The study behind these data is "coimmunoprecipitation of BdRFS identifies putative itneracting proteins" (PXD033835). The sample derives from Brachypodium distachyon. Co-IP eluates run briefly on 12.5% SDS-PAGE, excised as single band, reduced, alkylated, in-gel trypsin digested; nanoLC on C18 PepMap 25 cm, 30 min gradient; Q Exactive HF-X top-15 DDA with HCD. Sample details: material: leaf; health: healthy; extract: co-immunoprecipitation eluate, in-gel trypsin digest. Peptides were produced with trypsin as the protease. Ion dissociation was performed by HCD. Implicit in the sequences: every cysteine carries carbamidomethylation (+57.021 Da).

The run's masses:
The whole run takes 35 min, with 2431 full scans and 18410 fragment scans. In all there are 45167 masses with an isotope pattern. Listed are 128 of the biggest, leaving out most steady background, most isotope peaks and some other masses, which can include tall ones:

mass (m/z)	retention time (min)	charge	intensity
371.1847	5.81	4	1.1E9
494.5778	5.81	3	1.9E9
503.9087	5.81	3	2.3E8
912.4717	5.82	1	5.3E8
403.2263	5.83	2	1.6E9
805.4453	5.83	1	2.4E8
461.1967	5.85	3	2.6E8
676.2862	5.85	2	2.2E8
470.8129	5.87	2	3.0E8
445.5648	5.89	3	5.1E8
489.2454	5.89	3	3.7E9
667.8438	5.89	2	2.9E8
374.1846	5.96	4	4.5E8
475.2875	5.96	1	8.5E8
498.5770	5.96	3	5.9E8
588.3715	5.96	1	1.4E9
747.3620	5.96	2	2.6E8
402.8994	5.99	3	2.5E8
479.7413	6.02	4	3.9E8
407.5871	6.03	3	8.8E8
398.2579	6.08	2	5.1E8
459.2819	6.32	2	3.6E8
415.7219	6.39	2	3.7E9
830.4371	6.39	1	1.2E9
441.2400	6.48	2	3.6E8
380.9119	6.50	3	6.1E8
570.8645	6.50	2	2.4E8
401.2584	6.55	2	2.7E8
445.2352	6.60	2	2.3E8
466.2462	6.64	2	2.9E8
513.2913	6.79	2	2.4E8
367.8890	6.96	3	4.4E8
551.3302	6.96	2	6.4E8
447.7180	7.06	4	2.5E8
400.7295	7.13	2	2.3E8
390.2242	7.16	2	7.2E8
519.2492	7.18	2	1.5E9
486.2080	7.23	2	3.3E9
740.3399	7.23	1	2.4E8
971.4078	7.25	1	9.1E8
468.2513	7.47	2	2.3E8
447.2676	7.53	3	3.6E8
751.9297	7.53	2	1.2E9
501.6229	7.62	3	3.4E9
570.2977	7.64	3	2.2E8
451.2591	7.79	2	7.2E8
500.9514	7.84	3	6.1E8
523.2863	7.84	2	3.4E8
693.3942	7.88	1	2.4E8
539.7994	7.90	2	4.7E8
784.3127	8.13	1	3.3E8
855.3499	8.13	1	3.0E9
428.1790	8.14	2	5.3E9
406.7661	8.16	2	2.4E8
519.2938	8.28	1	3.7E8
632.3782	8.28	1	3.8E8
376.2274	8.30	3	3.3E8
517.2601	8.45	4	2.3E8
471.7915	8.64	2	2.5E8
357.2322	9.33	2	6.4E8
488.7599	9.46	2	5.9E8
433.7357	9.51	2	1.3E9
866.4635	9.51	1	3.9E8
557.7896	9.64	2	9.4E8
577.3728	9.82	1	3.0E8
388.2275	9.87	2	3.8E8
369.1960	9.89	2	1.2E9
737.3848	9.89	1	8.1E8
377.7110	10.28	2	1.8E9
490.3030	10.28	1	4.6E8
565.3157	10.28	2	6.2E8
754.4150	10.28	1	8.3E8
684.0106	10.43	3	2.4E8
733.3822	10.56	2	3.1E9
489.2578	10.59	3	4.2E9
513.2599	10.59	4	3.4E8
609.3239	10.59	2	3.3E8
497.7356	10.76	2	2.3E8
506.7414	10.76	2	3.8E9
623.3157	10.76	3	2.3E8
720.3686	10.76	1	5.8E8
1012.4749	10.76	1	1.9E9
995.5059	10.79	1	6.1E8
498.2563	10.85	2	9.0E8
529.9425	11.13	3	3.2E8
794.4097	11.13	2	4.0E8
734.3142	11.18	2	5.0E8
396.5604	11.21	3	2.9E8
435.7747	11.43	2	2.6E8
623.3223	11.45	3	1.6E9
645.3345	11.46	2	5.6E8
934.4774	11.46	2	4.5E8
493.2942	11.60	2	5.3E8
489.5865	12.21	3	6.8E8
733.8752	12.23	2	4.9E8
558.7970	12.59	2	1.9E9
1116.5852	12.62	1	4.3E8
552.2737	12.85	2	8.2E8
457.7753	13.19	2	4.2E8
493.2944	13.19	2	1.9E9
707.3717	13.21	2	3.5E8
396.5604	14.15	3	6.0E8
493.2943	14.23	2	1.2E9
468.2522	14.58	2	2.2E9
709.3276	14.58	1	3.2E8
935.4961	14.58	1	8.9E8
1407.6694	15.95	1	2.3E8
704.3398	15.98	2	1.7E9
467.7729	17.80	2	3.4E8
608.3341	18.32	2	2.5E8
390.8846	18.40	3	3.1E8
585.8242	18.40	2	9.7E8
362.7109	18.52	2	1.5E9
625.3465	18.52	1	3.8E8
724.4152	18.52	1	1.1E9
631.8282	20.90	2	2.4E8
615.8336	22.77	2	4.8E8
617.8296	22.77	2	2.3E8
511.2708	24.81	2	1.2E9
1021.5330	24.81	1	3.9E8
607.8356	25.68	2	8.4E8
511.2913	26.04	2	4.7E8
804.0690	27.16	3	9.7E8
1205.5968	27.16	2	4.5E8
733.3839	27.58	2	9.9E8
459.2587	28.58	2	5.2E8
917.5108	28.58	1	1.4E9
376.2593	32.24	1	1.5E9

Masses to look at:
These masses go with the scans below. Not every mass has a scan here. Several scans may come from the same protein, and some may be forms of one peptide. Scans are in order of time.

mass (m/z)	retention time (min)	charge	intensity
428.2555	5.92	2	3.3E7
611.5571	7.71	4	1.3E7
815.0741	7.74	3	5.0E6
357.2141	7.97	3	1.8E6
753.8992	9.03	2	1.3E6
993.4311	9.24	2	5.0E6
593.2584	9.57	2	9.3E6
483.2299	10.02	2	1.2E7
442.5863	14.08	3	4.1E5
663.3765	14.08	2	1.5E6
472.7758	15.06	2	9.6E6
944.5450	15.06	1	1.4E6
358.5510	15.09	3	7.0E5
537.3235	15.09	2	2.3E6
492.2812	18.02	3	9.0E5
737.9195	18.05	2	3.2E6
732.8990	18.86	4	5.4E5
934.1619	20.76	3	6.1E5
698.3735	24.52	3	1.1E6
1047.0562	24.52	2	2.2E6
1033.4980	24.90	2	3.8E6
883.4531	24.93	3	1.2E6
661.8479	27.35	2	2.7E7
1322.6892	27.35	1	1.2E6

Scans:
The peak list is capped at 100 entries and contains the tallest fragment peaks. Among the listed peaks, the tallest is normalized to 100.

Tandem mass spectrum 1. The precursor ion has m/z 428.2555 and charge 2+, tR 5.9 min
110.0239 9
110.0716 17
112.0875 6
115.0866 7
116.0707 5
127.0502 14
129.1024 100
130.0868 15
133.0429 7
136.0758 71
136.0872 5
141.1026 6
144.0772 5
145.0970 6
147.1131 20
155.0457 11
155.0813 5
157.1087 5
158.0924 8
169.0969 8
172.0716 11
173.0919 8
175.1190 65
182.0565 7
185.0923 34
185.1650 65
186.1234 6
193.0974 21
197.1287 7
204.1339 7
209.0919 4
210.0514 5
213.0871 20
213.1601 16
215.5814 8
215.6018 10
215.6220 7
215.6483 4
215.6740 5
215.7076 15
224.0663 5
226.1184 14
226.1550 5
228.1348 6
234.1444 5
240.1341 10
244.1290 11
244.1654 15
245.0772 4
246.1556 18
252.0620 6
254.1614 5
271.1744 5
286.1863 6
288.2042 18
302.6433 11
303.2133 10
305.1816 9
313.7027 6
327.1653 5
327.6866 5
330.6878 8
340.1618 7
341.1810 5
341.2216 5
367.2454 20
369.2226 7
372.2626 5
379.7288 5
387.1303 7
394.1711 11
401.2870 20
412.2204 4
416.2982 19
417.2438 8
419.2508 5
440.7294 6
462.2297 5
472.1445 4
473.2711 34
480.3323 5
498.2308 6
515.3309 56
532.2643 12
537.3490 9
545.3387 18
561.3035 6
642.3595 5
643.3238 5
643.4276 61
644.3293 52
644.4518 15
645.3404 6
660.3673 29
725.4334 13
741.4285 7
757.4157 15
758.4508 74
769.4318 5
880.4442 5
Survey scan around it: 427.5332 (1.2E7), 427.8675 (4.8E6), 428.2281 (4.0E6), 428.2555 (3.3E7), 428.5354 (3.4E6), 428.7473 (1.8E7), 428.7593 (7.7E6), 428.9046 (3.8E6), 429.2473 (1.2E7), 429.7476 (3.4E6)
What each peak is: 758.4508 is y6+, 175.1190 is y1+, 643.4276 is y5+, 515.3309 is y4+, 185.0923 is a2+, 401.2870 is y3+, 213.0871 is b2+, 288.2042 is y2+, 158.0924 is y1-NH3+, 741.4285 is y6-NH3+, 112.0875 is immonium R-NH3, 313.7027 is y5-NH3++, 379.7288 is y6++, 157.1087 is y1-H2O+, 341.1810 is b3+, 271.1744 is y2-NH3+, 419.2508 is prec-H2O++
Matches:
1) PDKNLIR (0.99)

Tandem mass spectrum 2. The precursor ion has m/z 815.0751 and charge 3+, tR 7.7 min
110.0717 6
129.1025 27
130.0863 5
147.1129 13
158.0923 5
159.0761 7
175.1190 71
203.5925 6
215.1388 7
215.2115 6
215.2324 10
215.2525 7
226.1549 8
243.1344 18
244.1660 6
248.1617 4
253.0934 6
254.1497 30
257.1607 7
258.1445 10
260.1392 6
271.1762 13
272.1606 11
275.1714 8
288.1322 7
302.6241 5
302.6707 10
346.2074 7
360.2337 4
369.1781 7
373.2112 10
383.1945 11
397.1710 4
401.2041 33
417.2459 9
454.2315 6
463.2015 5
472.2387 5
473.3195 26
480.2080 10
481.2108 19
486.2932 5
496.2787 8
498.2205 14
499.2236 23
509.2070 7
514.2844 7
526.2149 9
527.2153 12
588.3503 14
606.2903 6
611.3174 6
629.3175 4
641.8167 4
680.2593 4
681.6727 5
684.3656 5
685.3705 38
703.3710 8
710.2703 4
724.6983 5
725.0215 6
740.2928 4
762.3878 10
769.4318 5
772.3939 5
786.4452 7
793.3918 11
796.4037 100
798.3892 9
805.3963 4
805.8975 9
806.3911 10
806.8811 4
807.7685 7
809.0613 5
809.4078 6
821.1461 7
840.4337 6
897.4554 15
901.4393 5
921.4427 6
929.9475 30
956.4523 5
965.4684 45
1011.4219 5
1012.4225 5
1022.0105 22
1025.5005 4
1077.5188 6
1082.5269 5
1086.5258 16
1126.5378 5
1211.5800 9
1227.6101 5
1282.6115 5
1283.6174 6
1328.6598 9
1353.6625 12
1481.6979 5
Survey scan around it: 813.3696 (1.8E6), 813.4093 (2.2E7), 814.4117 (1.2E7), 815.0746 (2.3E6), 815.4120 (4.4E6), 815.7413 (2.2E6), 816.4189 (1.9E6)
What each peak is: 175.1190 is y1+, 965.4684 is y18++, 685.3705 is y6-H2O+, 401.2041 is b4+, 929.9475 is y17++, 254.1497 is b3-H2O+, 473.3195 is y4+, 1022.0105 is y19++, 243.1344 is internal IE, 1086.5258 is y20++, 897.4554 is y8+, 588.3503 is y5+, 793.3918 is y14++, 272.1606 is b3+, 383.1945 is b4-H2O+, 373.2112 is a4+, 762.3878 is y21+++, 258.1445 is internal KE, 1328.6598 is y12+, 703.3710 is y6+, 496.2787 is b5-H2O+, 159.0761 is b2+, 215.1388 is internal TI, 514.2844 is b5+, 921.4427 is y17-NH3++, 244.1660 is a3+, 110.0717 is immonium H, 840.4337 is y7+, 253.0934 is internal HD, 1077.5188 is y20-H2O++, 809.4078 is prec-NH3+++, 486.2932 is a5+, 158.0923 is y1-NH3+, 1227.6101 is y11+, 901.4393 is y16++, 956.4523 is y18-H2O++, 809.0613 is prec-H2O+++, 1025.5005 is y9+, 360.2337 is y3+
Matches:
1) GTIEIAGTDKETTTQGHDDLGKR (0.99)

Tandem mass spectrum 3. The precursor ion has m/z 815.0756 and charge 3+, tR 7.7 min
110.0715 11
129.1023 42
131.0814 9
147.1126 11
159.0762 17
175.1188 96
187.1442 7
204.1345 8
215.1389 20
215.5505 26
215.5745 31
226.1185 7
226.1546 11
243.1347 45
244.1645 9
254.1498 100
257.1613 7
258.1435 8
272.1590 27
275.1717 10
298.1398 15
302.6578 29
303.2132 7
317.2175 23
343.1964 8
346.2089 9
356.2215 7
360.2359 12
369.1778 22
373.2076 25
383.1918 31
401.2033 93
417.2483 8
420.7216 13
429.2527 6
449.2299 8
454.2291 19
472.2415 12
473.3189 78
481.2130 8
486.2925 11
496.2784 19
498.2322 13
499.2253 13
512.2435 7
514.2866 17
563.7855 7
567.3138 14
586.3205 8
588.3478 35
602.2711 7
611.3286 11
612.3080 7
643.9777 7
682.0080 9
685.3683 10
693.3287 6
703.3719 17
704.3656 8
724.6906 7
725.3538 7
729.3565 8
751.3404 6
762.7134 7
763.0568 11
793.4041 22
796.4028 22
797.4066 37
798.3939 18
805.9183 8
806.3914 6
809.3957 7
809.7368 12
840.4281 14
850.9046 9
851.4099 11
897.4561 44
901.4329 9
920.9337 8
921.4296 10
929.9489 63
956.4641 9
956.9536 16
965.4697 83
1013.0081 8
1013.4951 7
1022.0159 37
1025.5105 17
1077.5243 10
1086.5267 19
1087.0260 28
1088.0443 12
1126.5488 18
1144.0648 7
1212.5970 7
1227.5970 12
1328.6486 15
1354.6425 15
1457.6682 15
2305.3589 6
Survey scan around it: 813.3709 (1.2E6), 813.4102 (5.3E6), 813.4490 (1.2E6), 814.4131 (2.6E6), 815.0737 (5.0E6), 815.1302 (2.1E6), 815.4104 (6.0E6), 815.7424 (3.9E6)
The same precursor as scan 2 and at about the same time. Recurring here: that scan's y11+, y12+, y14++, y16++, y17++, y18++, y19++ and y20++.
What each peak is: 254.1498 is b3-H2O+, 175.1188 is y1+, 401.2033 is b4+, 965.4697 is y18++, 473.3189 is y4+, 929.9489 is y17++, 243.1347 is internal IE, 897.4561 is y8+, 1022.0159 is y19++, 588.3478 is y5+, 383.1918 is b4-H2O+, 1087.0260 is y20++ iso1, 272.1590 is b3+, 373.2076 is a4+, 793.4041 is y14++, 215.1389 is internal TI, 496.2784 is b5-H2O+, 1086.5267 is y20++, 1126.5488 is y10+, 159.0762 is b2+, 703.3719 is y6+, 1025.5105 is y9+, 514.2866 is b5+, 956.9536 is y18-NH3++, 1328.6486 is y12+, 840.4281 is y7+, 567.3138 is b6-H2O+, 420.7216 is y7++, 360.2359 is y3+, 809.7368 is prec-NH3+++ iso1, 1227.5970 is y11+, 851.4099 is y15++ iso1, 110.0715 is immonium H, 486.2925 is a5+, 685.3683 is y6-H2O+, 1077.5243 is y20-H2O++, 921.4296 is y17-NH3++, 244.1645 is a3+, 901.4329 is y16++, 131.0814 is a2+, 956.4641 is y18-H2O++, 850.9046 is y15++, 449.2299 is y8++, 729.3565 is y13++, 258.1435 is internal KE, 1013.0081 is y19-H2O++, 920.9337 is y17-H2O++, 343.1964 is internal IAGT, 187.1442 is internal TI-CO, 1013.4951 is y19-NH3++, 563.7855 is y10++, 724.6906 is y20+++, 809.3957 is prec-NH3+++, 303.2132 is y2+
Matches:
1) GTIEIAGTDKETTTQGHDDLGKR (0.99)

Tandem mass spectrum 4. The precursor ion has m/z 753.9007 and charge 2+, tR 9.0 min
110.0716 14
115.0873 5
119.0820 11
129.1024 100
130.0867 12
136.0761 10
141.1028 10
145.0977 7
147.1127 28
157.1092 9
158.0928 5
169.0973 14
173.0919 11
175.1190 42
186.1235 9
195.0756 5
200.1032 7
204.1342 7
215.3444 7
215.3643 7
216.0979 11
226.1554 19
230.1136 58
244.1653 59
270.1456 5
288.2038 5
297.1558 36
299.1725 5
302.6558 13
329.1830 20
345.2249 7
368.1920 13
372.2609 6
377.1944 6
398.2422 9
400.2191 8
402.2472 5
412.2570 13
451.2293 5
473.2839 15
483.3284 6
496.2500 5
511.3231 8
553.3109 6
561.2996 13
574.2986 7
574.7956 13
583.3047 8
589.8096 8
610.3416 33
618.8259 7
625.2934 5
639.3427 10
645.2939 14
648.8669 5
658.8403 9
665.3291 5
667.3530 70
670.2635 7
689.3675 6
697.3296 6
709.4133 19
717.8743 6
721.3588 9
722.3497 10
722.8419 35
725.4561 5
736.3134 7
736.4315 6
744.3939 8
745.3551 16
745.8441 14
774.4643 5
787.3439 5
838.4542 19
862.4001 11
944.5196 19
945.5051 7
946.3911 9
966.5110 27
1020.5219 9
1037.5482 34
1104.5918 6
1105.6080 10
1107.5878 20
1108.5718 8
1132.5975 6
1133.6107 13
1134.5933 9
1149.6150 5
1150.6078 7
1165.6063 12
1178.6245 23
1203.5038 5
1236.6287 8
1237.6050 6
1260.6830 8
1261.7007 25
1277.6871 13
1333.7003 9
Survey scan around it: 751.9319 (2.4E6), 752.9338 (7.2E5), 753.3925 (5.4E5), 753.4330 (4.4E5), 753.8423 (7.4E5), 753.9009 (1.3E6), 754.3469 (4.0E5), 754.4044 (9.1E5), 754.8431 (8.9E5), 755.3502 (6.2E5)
What each peak is: 230.1136 is b2+, 175.1190 is y1+, 1178.6245 is y10+, 329.1830 is b3+, 1107.5878 is y9+, 944.5196 is y8+, 1277.6871 is y11+, 639.3427 is y11++, 136.0761 is immonium Y, 157.1092 is y1-H2O+, 589.8096 is y10++, 400.2191 is b4+, 288.2038 is y2+, 158.0928 is y1-NH3+
Matches:
1) TQVAYGS[Formyl]KNEIIR (0.80)

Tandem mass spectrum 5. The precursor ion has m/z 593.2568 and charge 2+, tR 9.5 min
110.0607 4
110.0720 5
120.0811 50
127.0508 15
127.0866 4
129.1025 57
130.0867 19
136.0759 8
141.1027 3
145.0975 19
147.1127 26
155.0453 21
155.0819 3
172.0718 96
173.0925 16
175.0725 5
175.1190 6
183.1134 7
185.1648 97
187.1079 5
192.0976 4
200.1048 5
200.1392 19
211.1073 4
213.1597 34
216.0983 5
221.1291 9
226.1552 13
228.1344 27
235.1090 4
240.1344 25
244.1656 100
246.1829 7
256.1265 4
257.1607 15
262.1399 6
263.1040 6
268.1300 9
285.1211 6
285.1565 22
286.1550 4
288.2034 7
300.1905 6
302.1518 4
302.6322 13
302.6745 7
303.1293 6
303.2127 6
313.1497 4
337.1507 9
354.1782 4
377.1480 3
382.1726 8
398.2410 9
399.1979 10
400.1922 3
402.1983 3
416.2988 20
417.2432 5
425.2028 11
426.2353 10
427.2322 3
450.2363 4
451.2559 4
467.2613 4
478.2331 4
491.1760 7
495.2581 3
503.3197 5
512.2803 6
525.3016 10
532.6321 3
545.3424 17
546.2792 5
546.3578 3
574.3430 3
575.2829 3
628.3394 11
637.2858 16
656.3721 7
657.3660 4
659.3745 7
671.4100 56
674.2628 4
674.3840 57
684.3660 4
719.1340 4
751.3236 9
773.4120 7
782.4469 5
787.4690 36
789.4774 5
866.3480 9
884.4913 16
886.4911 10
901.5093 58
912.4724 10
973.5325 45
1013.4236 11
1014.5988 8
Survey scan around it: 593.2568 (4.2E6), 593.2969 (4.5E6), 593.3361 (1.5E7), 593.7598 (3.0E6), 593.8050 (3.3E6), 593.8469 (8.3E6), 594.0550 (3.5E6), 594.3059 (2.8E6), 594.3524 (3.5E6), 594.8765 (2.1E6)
What each peak is: 129.1025 is y1-H2O+, 120.0811 is immonium F, 147.1127 is y1+, 145.0975 is a2+, 130.0867 is y1-NH3+, 637.2858 is y5+, 173.0925 is b2+, 1013.4236 is y8+, 425.2028 is y3+, 866.3480 is y7+, 751.3236 is y6+, 136.0759 is immonium Y, 262.1399 is y2+, 302.1518 is b3-H2O+, 155.0819 is b2-H2O+
Matches:
1) ATFDNPDYDK (0.90)

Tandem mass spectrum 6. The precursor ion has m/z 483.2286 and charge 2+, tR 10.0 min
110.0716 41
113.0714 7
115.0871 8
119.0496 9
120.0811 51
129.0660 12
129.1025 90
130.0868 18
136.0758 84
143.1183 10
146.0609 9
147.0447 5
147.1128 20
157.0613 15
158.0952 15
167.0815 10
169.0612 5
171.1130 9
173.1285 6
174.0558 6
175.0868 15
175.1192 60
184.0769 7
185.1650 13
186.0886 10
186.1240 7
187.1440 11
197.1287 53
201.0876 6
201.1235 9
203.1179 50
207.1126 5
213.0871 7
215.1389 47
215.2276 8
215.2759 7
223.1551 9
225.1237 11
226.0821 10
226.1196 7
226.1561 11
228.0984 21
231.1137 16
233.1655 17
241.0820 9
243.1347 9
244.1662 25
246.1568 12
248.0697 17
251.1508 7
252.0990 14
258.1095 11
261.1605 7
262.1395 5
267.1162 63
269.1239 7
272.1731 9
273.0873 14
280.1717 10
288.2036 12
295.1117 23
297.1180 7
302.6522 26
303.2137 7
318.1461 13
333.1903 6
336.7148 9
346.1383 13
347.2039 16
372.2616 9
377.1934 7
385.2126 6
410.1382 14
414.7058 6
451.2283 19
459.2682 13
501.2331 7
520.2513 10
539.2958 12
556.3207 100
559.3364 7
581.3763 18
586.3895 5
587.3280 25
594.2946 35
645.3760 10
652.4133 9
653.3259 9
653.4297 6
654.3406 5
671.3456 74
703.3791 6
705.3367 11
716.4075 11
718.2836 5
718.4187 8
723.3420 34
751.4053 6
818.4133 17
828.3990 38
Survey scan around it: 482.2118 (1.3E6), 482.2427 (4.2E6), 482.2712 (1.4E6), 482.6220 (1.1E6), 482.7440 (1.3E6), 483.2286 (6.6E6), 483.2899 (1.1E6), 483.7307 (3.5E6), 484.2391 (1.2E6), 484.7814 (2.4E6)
What each peak is: 556.3207 is y5+, 671.3456 is y6+, 267.1162 is a2+, 175.1192 is y1+, 120.0811 is immonium F, 295.1117 is b2+, 451.2283 is prec-CH4SO++, 818.4133 is y7+, 231.1137 is b2-CH4SO+, 158.0952 is y1-NH3+, 410.1382 is b3+, 346.1383 is b3-CH4SO+, 459.2682 is y4+, 539.2958 is y5-NH3+, 288.2036 is y2+, 269.1239 is internal PGN
Matches:
1) M[Oxidation]FS[Formyl]PGNLR (0.90)

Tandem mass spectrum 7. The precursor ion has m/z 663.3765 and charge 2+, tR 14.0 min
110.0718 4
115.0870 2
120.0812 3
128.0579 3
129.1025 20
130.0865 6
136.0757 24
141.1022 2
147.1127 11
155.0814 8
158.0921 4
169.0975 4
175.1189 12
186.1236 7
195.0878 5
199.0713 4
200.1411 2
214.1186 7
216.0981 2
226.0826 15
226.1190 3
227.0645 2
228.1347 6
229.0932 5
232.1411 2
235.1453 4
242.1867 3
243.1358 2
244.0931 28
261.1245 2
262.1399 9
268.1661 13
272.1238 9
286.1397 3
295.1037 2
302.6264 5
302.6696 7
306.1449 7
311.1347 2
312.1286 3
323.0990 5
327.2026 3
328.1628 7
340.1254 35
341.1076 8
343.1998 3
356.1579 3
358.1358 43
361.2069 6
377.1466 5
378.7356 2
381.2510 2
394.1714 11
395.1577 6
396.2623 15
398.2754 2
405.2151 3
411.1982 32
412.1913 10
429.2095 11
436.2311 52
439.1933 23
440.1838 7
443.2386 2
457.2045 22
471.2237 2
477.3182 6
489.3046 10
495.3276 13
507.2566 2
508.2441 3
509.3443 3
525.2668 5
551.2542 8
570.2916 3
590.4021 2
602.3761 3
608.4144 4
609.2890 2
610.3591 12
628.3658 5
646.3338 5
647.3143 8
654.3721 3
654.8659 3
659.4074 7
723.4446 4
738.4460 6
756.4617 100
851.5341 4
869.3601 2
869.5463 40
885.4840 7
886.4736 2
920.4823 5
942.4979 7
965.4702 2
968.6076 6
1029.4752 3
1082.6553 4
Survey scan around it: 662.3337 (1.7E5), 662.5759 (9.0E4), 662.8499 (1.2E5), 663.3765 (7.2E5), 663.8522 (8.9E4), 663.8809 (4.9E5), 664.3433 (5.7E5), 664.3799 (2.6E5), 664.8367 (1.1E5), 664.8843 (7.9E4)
What each peak is: 756.4617 is y7+, 358.1358 is b3+, 869.5463 is y8+, 340.1254 is b3-H2O+, 244.0931 is b2+, 439.1933 is b4-H2O+, 457.2045 is b4+, 129.1025 is y1-H2O+, 226.0826 is b2-H2O+, 396.2623 is internal PGIK, 268.1661 is internal LPG, 495.3276 is internal PGIKV, 610.3591 is internal PGIKVD, 429.2095 is a4+, 147.1127 is y1+, 489.3046 is y4+, 262.1399 is y2+, 155.0814 is internal PG, 341.1076 is b3-NH3+, 214.1186 is internal NV, 440.1838 is b4-NH3+, 186.1236 is internal NV-CO, 328.1628 is internal NNV, 659.4074 is y6+, 130.0865 is y1-NH3+, 361.2069 is y3+, 968.6076 is y9+, 738.4460 is y7-H2O+, 229.0932 is internal NN, 851.5341 is y8-H2O+, 1082.6553 is y10+, 327.2026 is internal NVL, 570.2916 is b5+, 242.1867 is internal IK, 343.1998 is y3-H2O+, 654.8659 is prec-NH3++, 654.3721 is prec-H2O++, 378.7356 is y7++, 381.2510 is internal LPGI, 216.0981 is a2+, 398.2754 is internal GIKV, 227.0645 is b2-NH3+
Matches:
1) ENNVLPGIKVDK (0.99)

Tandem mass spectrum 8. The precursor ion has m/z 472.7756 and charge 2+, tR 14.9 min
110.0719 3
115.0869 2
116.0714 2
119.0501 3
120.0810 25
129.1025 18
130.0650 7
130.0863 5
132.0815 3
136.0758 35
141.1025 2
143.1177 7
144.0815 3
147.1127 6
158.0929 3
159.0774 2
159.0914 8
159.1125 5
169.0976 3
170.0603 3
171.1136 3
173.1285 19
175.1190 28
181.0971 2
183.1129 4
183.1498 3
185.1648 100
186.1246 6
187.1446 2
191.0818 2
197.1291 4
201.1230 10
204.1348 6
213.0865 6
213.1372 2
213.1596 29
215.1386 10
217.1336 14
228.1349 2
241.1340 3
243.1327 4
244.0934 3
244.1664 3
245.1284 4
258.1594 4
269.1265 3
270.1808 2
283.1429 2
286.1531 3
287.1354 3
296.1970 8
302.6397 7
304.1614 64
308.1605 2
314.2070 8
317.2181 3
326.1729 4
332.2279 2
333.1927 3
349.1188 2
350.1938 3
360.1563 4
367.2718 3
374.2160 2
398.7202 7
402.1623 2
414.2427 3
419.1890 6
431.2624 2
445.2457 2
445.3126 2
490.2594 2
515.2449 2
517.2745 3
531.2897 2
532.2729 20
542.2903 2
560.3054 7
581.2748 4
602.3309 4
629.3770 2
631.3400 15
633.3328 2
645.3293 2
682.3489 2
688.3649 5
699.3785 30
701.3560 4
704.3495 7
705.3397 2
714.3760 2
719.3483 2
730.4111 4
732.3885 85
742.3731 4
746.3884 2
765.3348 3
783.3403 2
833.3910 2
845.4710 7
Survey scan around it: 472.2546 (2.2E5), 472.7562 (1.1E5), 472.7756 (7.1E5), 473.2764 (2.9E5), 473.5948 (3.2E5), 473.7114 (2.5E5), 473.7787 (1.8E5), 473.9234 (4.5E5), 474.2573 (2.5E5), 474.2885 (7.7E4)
What each peak is: 185.1648 is a2+, 732.3885 is y6+, 304.1614 is y2+, 213.1596 is b2+, 175.1190 is y1+, 532.2729 is y4+, 173.1285 is internal TV-CO, 631.3400 is y5+, 201.1230 is internal TV, 215.1386 is internal IT, 296.1970 is b3-H2O+, 314.2070 is b3+, 845.4710 is y7+, 419.1890 is y3+, 197.1291 is internal IT-H2O, 183.1129 is internal TV-H2O, 158.0929 is y1-NH3+, 287.1354 is y2-NH3+, 286.1531 is y2-H2O+, 515.2449 is y4-NH3+, 187.1446 is internal IT-CO, 714.3760 is y6-H2O+, 402.1623 is y3-NH3+
Matches:
1) VITVLDER (0.99)
Further peaks fit a co-eluting peptide: KWVSSTGIENIGK/3 at m/z 473.59, with 147.1127 is y1+, 204.1348 is y2+, 317.2181 is y3+, 431.2624 is y4+, 560.3054 is y5+, 730.4111 is y7+

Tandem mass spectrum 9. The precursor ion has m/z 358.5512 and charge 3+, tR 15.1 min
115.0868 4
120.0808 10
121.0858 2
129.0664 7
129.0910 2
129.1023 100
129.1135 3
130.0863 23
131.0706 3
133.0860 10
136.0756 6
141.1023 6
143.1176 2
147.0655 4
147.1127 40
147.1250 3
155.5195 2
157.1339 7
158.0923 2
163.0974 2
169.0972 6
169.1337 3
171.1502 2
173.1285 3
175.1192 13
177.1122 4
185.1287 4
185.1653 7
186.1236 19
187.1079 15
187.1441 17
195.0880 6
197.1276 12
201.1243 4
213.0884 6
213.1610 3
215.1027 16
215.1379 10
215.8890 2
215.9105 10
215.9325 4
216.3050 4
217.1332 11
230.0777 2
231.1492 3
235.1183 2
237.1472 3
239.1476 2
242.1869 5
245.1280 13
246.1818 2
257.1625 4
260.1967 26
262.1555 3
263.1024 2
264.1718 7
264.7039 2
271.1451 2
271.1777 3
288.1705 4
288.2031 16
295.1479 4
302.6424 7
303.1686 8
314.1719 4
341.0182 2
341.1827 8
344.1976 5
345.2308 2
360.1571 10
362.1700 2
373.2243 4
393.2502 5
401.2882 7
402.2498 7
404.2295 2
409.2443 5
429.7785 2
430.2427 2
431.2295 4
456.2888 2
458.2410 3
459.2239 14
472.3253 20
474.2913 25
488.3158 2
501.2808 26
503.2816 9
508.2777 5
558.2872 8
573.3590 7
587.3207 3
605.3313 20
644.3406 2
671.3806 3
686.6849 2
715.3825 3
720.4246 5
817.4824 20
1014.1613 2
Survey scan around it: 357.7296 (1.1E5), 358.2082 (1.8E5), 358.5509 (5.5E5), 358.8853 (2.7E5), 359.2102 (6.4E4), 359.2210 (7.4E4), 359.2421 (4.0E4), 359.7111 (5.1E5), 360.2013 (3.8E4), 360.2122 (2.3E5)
What each peak is: 129.1023 is y1-H2O+, 147.1127 is y1+, 260.1967 is y2+, 501.2808 is b5+, 474.2913 is y4+, 130.0863 is y1-NH3+, 817.4824 is y7+, 459.2239 is internal PFVD, 120.0808 is b3-H2O++, 573.3590 is y5+, 129.0664 is b2+, 169.0972 is b4-NH3++, 409.2443 is y7++, 242.1869 is y2-H2O+, 720.4246 is y6+, 344.1976 is internal PFV, 314.1719 is internal VDV, 373.2243 is internal KPF, 257.1625 is b3+, 671.3806 is internal PFVDVL, 715.3825 is b7+, 362.1700 is internal FVD, 430.2427 is internal GKPF, 239.1476 is b3-H2O+
Matches:
1) AGKPFVDVLK (0.99)

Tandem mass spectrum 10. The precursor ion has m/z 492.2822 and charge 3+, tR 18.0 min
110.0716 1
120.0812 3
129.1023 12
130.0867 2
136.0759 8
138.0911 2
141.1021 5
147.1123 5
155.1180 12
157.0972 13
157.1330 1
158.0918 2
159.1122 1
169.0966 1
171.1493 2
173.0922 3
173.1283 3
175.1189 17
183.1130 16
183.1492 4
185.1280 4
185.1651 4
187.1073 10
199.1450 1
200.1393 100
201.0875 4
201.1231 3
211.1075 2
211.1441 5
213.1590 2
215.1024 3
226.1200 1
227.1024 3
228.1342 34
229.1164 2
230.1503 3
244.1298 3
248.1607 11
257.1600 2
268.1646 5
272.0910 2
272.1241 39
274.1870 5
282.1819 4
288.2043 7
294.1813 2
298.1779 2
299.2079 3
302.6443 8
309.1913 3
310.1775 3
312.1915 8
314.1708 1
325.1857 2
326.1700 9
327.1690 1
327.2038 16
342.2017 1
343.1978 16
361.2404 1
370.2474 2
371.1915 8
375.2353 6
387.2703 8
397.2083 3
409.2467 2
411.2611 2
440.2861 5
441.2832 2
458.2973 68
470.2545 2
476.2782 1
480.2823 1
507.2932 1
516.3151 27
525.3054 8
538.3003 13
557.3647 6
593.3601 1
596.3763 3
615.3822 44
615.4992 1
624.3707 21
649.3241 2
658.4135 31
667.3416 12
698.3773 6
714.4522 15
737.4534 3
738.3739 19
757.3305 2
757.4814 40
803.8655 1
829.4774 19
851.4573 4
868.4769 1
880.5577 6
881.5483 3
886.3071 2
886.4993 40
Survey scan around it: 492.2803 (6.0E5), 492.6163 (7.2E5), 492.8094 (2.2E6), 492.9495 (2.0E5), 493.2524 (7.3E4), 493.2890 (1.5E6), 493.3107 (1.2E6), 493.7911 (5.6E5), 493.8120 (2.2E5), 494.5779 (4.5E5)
What each peak is: 624.3707 is b6+, 738.3739 is y6+, 175.1189 is y1+, 538.3003 is y4+, 667.3416 is y5+, 525.3054 is b5+, 136.0759 is immonium Y, 375.2353 is y3+, 141.1021 is b3-H2O++, 274.1870 is y2+, 211.1441 is b2-NH3+, 851.4573 is y7+, 282.1819 is b3-NH3+, 737.4534 is b7+, 299.2079 is b3+, 596.3763 is a6+, 257.1600 is y2-NH3+, 649.3241 is y5-H2O+, 158.0918 is y1-NH3+, 507.2932 is b5-H2O+
Matches:
1) KVAPEVIAEYTVR (0.99)

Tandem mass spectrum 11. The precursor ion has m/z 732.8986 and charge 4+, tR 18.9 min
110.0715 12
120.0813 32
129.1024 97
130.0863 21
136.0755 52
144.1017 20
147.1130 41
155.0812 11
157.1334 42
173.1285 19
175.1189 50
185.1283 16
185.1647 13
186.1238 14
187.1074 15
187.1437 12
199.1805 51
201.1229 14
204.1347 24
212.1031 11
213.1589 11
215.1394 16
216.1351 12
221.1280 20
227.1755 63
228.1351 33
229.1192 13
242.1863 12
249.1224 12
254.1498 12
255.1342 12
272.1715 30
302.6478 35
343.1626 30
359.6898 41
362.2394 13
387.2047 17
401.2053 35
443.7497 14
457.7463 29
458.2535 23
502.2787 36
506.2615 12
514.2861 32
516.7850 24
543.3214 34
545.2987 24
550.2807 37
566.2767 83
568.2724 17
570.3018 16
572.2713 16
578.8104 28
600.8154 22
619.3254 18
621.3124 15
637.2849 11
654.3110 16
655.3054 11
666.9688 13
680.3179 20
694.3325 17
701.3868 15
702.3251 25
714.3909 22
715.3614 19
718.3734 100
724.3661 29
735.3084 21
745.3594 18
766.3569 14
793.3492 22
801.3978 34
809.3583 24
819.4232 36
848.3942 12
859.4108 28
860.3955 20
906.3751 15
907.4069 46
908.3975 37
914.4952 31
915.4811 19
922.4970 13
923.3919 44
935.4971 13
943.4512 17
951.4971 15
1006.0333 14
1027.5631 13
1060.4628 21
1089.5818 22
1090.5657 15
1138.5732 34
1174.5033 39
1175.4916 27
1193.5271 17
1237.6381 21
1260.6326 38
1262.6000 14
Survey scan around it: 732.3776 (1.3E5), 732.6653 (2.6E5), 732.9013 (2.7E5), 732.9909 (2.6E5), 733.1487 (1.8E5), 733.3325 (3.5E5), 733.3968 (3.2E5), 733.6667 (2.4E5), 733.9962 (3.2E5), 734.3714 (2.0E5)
What each peak is: 718.3734 is y7+, 129.1024 is y1-H2O+, 157.1334 is a2+, 359.6898 is y7++, 147.1130 is y1+, 1260.6326 is y12+, 819.4232 is y8+, 302.6478 is y6-NH3++, 401.2053 is b7++, 801.3978 is b7+, 514.2861 is b9++, 914.4952 is b8+, 343.1626 is b6-NH3++, 457.7463 is b8++, 578.8104 is b10++, 702.3251 is b6+, 714.3909 is b13++, 130.0863 is y1-NH3+, 915.4811 is y25+++, 185.1283 is b2+, 572.2713 is internal PGSDSK, 570.3018 is b10-NH3++, 621.3124 is y6+, 951.4971 is y18++, 1006.0333 is b18++, 362.2394 is y3+, 1027.5631 is b9+, 110.0715 is immonium H
Matches:
1) ALNEHHVLLEGTLLKPNMVTPGSDSKK (0.99)

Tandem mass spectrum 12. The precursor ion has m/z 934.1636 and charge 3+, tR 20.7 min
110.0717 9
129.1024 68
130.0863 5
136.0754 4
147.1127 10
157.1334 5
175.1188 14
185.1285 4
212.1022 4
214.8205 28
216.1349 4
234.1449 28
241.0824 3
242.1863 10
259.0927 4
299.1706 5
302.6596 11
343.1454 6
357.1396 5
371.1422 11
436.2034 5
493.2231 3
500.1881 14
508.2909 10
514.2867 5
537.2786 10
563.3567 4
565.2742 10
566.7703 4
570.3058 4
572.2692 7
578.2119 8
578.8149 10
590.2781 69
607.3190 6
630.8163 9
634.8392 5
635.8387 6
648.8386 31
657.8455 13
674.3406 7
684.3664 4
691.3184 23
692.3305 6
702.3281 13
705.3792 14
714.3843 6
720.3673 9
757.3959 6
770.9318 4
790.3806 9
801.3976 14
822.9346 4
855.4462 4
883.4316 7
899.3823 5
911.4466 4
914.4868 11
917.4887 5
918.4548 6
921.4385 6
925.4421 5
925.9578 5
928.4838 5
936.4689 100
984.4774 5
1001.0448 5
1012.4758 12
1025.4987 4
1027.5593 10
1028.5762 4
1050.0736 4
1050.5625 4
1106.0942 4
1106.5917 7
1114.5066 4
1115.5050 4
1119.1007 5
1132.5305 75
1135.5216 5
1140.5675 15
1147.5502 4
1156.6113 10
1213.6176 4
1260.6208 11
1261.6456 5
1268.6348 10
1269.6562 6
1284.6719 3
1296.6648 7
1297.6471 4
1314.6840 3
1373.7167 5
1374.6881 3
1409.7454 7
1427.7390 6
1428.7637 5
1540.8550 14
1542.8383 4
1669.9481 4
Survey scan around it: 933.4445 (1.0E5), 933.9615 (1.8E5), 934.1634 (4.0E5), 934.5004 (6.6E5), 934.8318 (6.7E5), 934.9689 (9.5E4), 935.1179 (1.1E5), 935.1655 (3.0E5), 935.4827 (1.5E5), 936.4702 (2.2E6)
Compared with scan 11, the neutral mass is about 128.10 Da lighter. Shared peaks include that scan's b6+, b7+, b8+, b9+, b9++, b10++, b13++ and y1+. Moved by the same mass: that scan's y3+ to 234.1449 (y2+ here), y6+ to 493.2231 (y5+ here), y7+ to 590.2781 (y6+ here), y8+ to 691.3184 (y7+ here), y12+ to 1132.5305 (y11+ here).
What each peak is: 1132.5305 is y11+, 590.2781 is y6+, 129.1024 is y1-H2O+, 648.8386 is b12-H2O++, 234.1449 is y2+, 691.3184 is y7+, 705.3792 is b13-H2O++, 801.3976 is b7+, 1540.8550 is b14+, 702.3281 is b6+, 657.8455 is b12++, 914.4868 is b8+, 1260.6208 is y12+, 1156.6113 is b10+, 565.2742 is b5+, 242.1863 is internal LK, 147.1127 is y1+, 537.2786 is a5+, 1027.5593 is b9+, 578.8149 is b10++, 110.0717 is immonium H, 790.3806 is y8+, 630.8163 is y12++, 1296.6648 is b12-H2O+, 572.2692 is y6-H2O+, 674.3406 is a6+, 1409.7454 is b13-H2O+, 1106.5917 is b20++ iso1, 1427.7390 is b13+, 714.3843 is b13++, 343.1454 is internal PNM, 607.3190 is b11++, 921.4385 is y9+, 130.0863 is y1-NH3+, 357.1396 is internal PGSD, 514.2867 is b9++, 157.1334 is a2+, 299.1706 is b3+, 928.4838 is prec-NH3+++, 1373.7167 is y13+, 436.2034 is y4+, 566.7703 is y11++, 1297.6471 is b12-NH3+, 822.9346 is y16++, 1050.0736 is y20++, 212.1022 is internal PN, 1106.0942 is b20++, 185.1285 is b2+, 1213.6176 is b11+, 1115.5050 is y11-NH3+, 770.9318 is b14++, 1114.5066 is y11-H2O+, 570.3058 is b10-NH3++, 216.1349 is y2-H2O+, 493.2231 is y5+, 1314.6840 is b12+
Matches:
1) ALNEHHVLLEGTLLKPNMVTPGSDSK (0.99)

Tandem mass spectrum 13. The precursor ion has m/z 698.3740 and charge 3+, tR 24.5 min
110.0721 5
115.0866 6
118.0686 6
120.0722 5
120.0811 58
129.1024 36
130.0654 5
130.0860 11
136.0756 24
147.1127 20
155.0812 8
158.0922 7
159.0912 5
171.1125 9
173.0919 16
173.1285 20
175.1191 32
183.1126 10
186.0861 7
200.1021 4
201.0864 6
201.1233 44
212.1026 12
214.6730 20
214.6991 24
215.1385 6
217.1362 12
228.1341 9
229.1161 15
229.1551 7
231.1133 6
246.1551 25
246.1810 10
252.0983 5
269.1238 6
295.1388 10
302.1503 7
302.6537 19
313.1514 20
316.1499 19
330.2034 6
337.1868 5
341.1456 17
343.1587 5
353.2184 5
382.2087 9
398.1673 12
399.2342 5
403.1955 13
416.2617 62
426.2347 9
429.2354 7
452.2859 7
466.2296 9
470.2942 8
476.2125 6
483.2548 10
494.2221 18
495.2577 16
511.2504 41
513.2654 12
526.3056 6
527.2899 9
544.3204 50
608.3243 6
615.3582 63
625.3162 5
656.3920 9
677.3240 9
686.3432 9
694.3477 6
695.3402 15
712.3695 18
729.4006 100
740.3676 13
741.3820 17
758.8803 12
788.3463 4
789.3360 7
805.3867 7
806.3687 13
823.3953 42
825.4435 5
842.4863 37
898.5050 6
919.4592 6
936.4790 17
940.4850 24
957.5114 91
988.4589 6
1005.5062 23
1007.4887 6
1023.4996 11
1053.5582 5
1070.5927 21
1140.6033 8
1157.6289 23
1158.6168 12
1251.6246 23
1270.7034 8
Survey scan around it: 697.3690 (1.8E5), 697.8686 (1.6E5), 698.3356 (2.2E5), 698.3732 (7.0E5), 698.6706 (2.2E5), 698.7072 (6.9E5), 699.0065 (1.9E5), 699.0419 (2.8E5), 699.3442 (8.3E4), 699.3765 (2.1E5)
What each peak is: 729.4006 is y7+, 957.5114 is y9+, 615.3582 is y6+, 416.2617 is y4+, 544.3204 is y5+, 201.1233 is internal LS, 823.3953 is b8+, 511.2504 is b5+, 842.4863 is y8+, 175.1191 is y1+, 246.1551 is y2+, 940.4850 is y9-NH3+, 1005.5062 is b10-H2O+, 1157.6289 is y11+, 1251.6246 is b12+, 1070.5927 is y10+, 313.1514 is internal PSQ, 173.1285 is internal LS-CO, 316.1499 is internal SID, 494.2221 is b5-NH3+, 712.3695 is y7-NH3+, 341.1456 is internal PNE, 936.4790 is b9+, 229.1161 is internal ID, 695.3402 is b7+, 806.3687 is b8-NH3+, 398.1673 is internal GPNE, 212.1026 is internal PN, 513.2654 is internal PSQLS, 295.1388 is internal PSQ-H2O, 183.1126 is internal LS-H2O, 483.2548 is a5+, 527.2899 is y5-NH3+, 171.1125 is b2+, 382.2087 is b4+, 426.2347 is internal PSQL, 677.3240 is b7-H2O+, 228.1341 is internal LN, 155.0812 is internal GP, 1140.6033 is y11-NH3+, 1270.7034 is y12+, 186.0861 is internal NA, 429.2354 is internal LSID, 158.0922 is y1-NH3+, 805.3867 is b8-H2O+, 269.1238 is internal GPN, 919.4592 is b9-NH3+, 343.1587 is internal DLN, 399.2342 is y4-NH3+, 200.1021 is internal AQ
Matches:
1) IGPNEPSQLSIDLNAQGLAR (0.99)

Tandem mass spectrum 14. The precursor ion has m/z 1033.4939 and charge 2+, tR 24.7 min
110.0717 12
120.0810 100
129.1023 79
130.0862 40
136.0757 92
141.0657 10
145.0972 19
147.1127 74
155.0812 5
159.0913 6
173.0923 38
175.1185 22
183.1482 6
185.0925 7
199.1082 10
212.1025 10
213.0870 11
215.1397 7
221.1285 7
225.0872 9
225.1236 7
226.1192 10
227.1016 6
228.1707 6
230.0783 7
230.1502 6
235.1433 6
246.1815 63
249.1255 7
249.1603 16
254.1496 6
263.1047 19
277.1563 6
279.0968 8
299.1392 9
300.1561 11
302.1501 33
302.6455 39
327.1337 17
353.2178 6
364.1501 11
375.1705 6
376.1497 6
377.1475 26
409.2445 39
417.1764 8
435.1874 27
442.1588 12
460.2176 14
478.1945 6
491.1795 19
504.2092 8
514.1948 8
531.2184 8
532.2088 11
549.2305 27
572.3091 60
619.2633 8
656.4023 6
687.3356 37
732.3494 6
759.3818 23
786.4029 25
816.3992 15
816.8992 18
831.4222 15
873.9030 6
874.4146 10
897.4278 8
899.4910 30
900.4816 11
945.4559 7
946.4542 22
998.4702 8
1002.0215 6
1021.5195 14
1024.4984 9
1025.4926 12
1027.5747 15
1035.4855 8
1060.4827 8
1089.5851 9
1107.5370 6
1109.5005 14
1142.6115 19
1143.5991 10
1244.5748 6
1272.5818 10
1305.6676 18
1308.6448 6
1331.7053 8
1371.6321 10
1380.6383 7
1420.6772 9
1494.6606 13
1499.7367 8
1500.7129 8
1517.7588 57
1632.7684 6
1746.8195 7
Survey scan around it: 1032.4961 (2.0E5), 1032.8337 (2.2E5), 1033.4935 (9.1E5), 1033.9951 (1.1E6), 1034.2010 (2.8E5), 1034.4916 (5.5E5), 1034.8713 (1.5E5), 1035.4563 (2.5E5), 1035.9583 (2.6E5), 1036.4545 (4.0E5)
Against scan 5, the neutral mass is about 880.47 Da heavier. Recurring here: scan 5's b2+ and y1+. Moved by the same mass: scan 5's y2+ to 1142.6115 (y9+ here), y3+ to 1305.6676 (y10+ here), y5+ to 1517.7588 (y12+ here), y7+ to 1746.8195 (y14+ here).
What each peak is: 120.0810 is immonium F, 136.0757 is immonium Y, 129.1023 is y1-H2O+, 147.1127 is y1+, 246.1815 is y2+, 572.3091 is y4+, 1517.7588 is y12+, 130.0862 is y1-NH3+, 409.2445 is y3+, 173.0923 is b2+, 687.3356 is y5+, 302.1501 is b3-H2O+, 899.4910 is y7+, 435.1874 is b4+, 549.2305 is b5+, 377.1475 is internal FDN, 786.4029 is y6+, 759.3818 is y12++, 1142.6115 is y9+, 491.1795 is internal PDYD, 263.1047 is internal FD, 145.0972 is a2+, 816.8992 is y13++ iso1, 1305.6676 is y10+, 327.1337 is internal YY, 1027.5747 is y8+, 816.3992 is y13++, 1494.6606 is b13+, 442.1588 is internal N[Deamidated]YY, 532.2088 is b5-NH3+, 213.0870 is internal PD, 364.1501 is internal TFD, 212.1025 is internal NP, 299.1392 is internal YY-CO, 1024.4984 is prec-H2O++, 1500.7129 is y12-NH3+, 417.1764 is b4-H2O+, 279.0968 is internal DY, 1499.7367 is y12-H2O+, 531.2184 is b5-H2O+, 221.1285 is internal TF-CO, 249.1255 is internal TF, 1746.8195 is y14+, 230.0783 is internal DN, 185.0925 is internal PD-CO, 228.1707 is y2-H2O+, 873.9030 is y14++, 478.1945 is internal TFDN, 376.1497 is internal PDY, 155.0812 is b2-H2O+
Matches:
1) ATFDNPDYDKLVN[Deamidated]YYVK (0.99)

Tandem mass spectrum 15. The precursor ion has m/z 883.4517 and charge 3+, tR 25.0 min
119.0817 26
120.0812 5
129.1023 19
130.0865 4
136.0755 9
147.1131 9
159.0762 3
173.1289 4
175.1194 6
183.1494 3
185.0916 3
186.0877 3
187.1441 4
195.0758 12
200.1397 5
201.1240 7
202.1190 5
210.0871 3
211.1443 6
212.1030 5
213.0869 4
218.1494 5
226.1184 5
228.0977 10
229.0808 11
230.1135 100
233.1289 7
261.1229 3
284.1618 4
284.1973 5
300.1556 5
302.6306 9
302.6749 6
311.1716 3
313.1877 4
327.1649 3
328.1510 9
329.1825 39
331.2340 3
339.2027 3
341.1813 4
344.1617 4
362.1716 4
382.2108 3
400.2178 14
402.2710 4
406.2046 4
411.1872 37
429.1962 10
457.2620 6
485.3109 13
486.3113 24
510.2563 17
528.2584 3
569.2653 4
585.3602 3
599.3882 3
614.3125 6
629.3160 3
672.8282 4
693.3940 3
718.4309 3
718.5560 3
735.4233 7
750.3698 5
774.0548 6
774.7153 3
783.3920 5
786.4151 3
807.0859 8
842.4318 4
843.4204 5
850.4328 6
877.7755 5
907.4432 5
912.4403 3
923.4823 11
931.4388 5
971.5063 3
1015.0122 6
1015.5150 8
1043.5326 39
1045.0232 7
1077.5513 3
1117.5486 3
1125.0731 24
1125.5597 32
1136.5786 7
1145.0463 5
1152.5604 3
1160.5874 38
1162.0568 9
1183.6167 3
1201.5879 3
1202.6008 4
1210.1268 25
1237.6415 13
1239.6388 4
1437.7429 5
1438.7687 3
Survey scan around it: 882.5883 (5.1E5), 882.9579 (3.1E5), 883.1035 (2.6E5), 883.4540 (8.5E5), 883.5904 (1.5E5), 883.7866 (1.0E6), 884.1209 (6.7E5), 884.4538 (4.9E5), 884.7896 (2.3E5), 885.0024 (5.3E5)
What each peak is: 230.1135 is b2+, 329.1825 is b3+, 1043.5326 is y18++, 1160.5874 is y20++, 1210.1268 is y21++, 1125.0731 is y19++, 400.2178 is b4+, 136.0755 is immonium Y, 1015.5150 is y17++ iso1, 774.0548 is y20+++, 175.1194 is y1+, 850.4328 is y14++, 1015.0122 is y17++, 212.1030 is b2-H2O+, 202.1190 is a2+, 877.7755 is prec-NH3+++, 120.0812 is immonium F, 783.3920 is y7+, 907.4432 is y15++, 569.2653 is y5+, 213.0869 is b2-NH3+, 672.8282 is y11++, 406.2046 is y4+, 382.2108 is b4-H2O+, 912.4403 is y8+, 971.5063 is y16++, 1201.5879 is y21-NH3++, 311.1716 is b3-H2O+
Matches:
1) TQVAYGSKNEIIRFEETLYGSSR (0.99)

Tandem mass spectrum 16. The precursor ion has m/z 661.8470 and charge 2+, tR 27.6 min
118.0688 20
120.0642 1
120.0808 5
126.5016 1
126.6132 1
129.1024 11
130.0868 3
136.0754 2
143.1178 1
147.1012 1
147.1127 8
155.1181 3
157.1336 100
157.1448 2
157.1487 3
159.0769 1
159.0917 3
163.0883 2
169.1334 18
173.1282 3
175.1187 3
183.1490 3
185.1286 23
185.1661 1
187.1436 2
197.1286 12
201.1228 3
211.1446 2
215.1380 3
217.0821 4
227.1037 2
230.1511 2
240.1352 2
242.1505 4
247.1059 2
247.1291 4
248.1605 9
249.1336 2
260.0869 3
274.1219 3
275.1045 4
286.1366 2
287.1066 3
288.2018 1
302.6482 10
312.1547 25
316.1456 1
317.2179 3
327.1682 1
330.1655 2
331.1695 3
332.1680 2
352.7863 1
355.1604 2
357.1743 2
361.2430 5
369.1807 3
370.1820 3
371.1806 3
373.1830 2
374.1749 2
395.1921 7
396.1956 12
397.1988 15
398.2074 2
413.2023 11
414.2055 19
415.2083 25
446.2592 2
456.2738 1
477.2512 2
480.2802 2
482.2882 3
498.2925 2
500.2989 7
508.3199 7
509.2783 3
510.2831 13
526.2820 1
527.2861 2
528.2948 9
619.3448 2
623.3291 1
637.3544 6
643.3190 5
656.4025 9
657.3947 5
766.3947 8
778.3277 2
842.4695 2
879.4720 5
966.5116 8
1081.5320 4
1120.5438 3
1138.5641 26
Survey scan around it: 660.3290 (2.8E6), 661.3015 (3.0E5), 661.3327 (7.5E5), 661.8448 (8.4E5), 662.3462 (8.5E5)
What each peak is: 157.1336 is a2+, 1138.5641 is y10+, 312.1547 is internal SLE-H2O, 185.1286 is b2+, 129.1024 is y1-H2O+, 248.1605 is y2+, 766.3947 is y6+, 147.1127 is y1+, 966.5116 is y8+, 508.3199 is y4+, 637.3544 is y5+, 120.0808 is immonium F, 361.2430 is y3+, 879.4720 is y7+, 1081.5320 is y9+, 242.1505 is b3+, 1120.5438 is y10-H2O+, 260.0869 is internal GDS, 130.0868 is y1-NH3+, 330.1655 is internal SLE, 357.1743 is b4+, 619.3448 is y5-H2O+, 286.1366 is internal IGD, 230.1511 is y2-H2O+
Matches:
1) AIGDSLEEFLTK (0.99)

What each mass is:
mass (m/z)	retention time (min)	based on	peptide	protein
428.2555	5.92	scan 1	PDKNLIR	Sedoheptulose-1,7-bisphosphatase, chloroplastic (I1HTG2)
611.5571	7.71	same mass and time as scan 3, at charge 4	GTIEIAGTDKETTTQGHDDLGKR	Fructose-bisphosphate aldolase (I1HUD0)
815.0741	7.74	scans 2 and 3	GTIEIAGTDKETTTQGHDDLGKR	Fructose-bisphosphate aldolase (I1HUD0)
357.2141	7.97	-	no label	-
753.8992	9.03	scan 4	TQVAYGS[Formyl]KNEIIR (uncertain)	Sedoheptulose-1,7-bisphosphatase, chloroplastic (I1HTG2), if the peptide is right
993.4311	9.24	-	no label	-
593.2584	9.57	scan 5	ATFDNPDYDK	Sedoheptulose-1,7-bisphosphatase, chloroplastic (I1HTG2)
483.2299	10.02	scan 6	M[Oxidation]FS[Formyl]PGNLR	Sedoheptulose-1,7-bisphosphatase, chloroplastic (I1HTG2)
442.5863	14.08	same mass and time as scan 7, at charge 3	ENNVLPGIKVDK	Fructose-bisphosphate aldolase (I1HUD0)
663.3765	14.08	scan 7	ENNVLPGIKVDK	Fructose-bisphosphate aldolase (I1HUD0)
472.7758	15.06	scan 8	VITVLDER	Sedoheptulose-1,7-bisphosphatase, chloroplastic (I1HTG2)
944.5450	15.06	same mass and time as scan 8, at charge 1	VITVLDER	Sedoheptulose-1,7-bisphosphatase, chloroplastic (I1HTG2)
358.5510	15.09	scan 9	AGKPFVDVLK	Fructose-bisphosphate aldolase (I1HUD0)
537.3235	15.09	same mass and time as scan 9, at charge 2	AGKPFVDVLK	Fructose-bisphosphate aldolase (I1HUD0)
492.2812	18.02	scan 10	KVAPEVIAEYTVR	Fructose-bisphosphate aldolase (I1HUD0)
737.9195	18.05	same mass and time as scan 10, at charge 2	KVAPEVIAEYTVR	Fructose-bisphosphate aldolase (I1HUD0)
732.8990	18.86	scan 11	ALNEHHVLLEGTLLKPNMVTPGSDSKK	Fructose-bisphosphate aldolase (I1HUD0)
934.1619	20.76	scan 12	ALNEHHVLLEGTLLKPNMVTPGSDSK	Fructose-bisphosphate aldolase (I1HUD0)
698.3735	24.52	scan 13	IGPNEPSQLSIDLNAQGLAR	Fructose-bisphosphate aldolase (I1HUD0)
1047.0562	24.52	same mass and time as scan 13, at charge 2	IGPNEPSQLSIDLNAQGLAR	Fructose-bisphosphate aldolase (I1HUD0)
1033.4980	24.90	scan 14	ATFDNPDYDKLVN[Deamidated]YYVK	Sedoheptulose-1,7-bisphosphatase, chloroplastic (I1HTG2)
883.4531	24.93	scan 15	TQVAYGSKNEIIRFEETLYGSSR	Sedoheptulose-1,7-bisphosphatase, chloroplastic (I1HTG2)
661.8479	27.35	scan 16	AIGDSLEEFLTK	Sedoheptulose-1,7-bisphosphatase, chloroplastic (I1HTG2)
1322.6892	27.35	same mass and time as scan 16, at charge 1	AIGDSLEEFLTK	Sedoheptulose-1,7-bisphosphatase, chloroplastic (I1HTG2)

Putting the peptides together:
- Scans 1, 5, 6, 8, 14, 15 and 16: 7 peptides of Sedoheptulose-1,7-bisphosphatase, chloroplastic (LOC100828873, I1HTG2). These scans cover residues 72-83, 86-92, 257-281 and 350-380 of its 391 residues. Scan 4 may belong here too.
- Scans 2, 3, 7, 9, 10, 11, 12 and 13: 7 peptides of Fructose-bisphosphate aldolase (LOC100825584, I1HUD0). These scans cover residues 85-129, 149-168 and 211-249 of its 358 residues.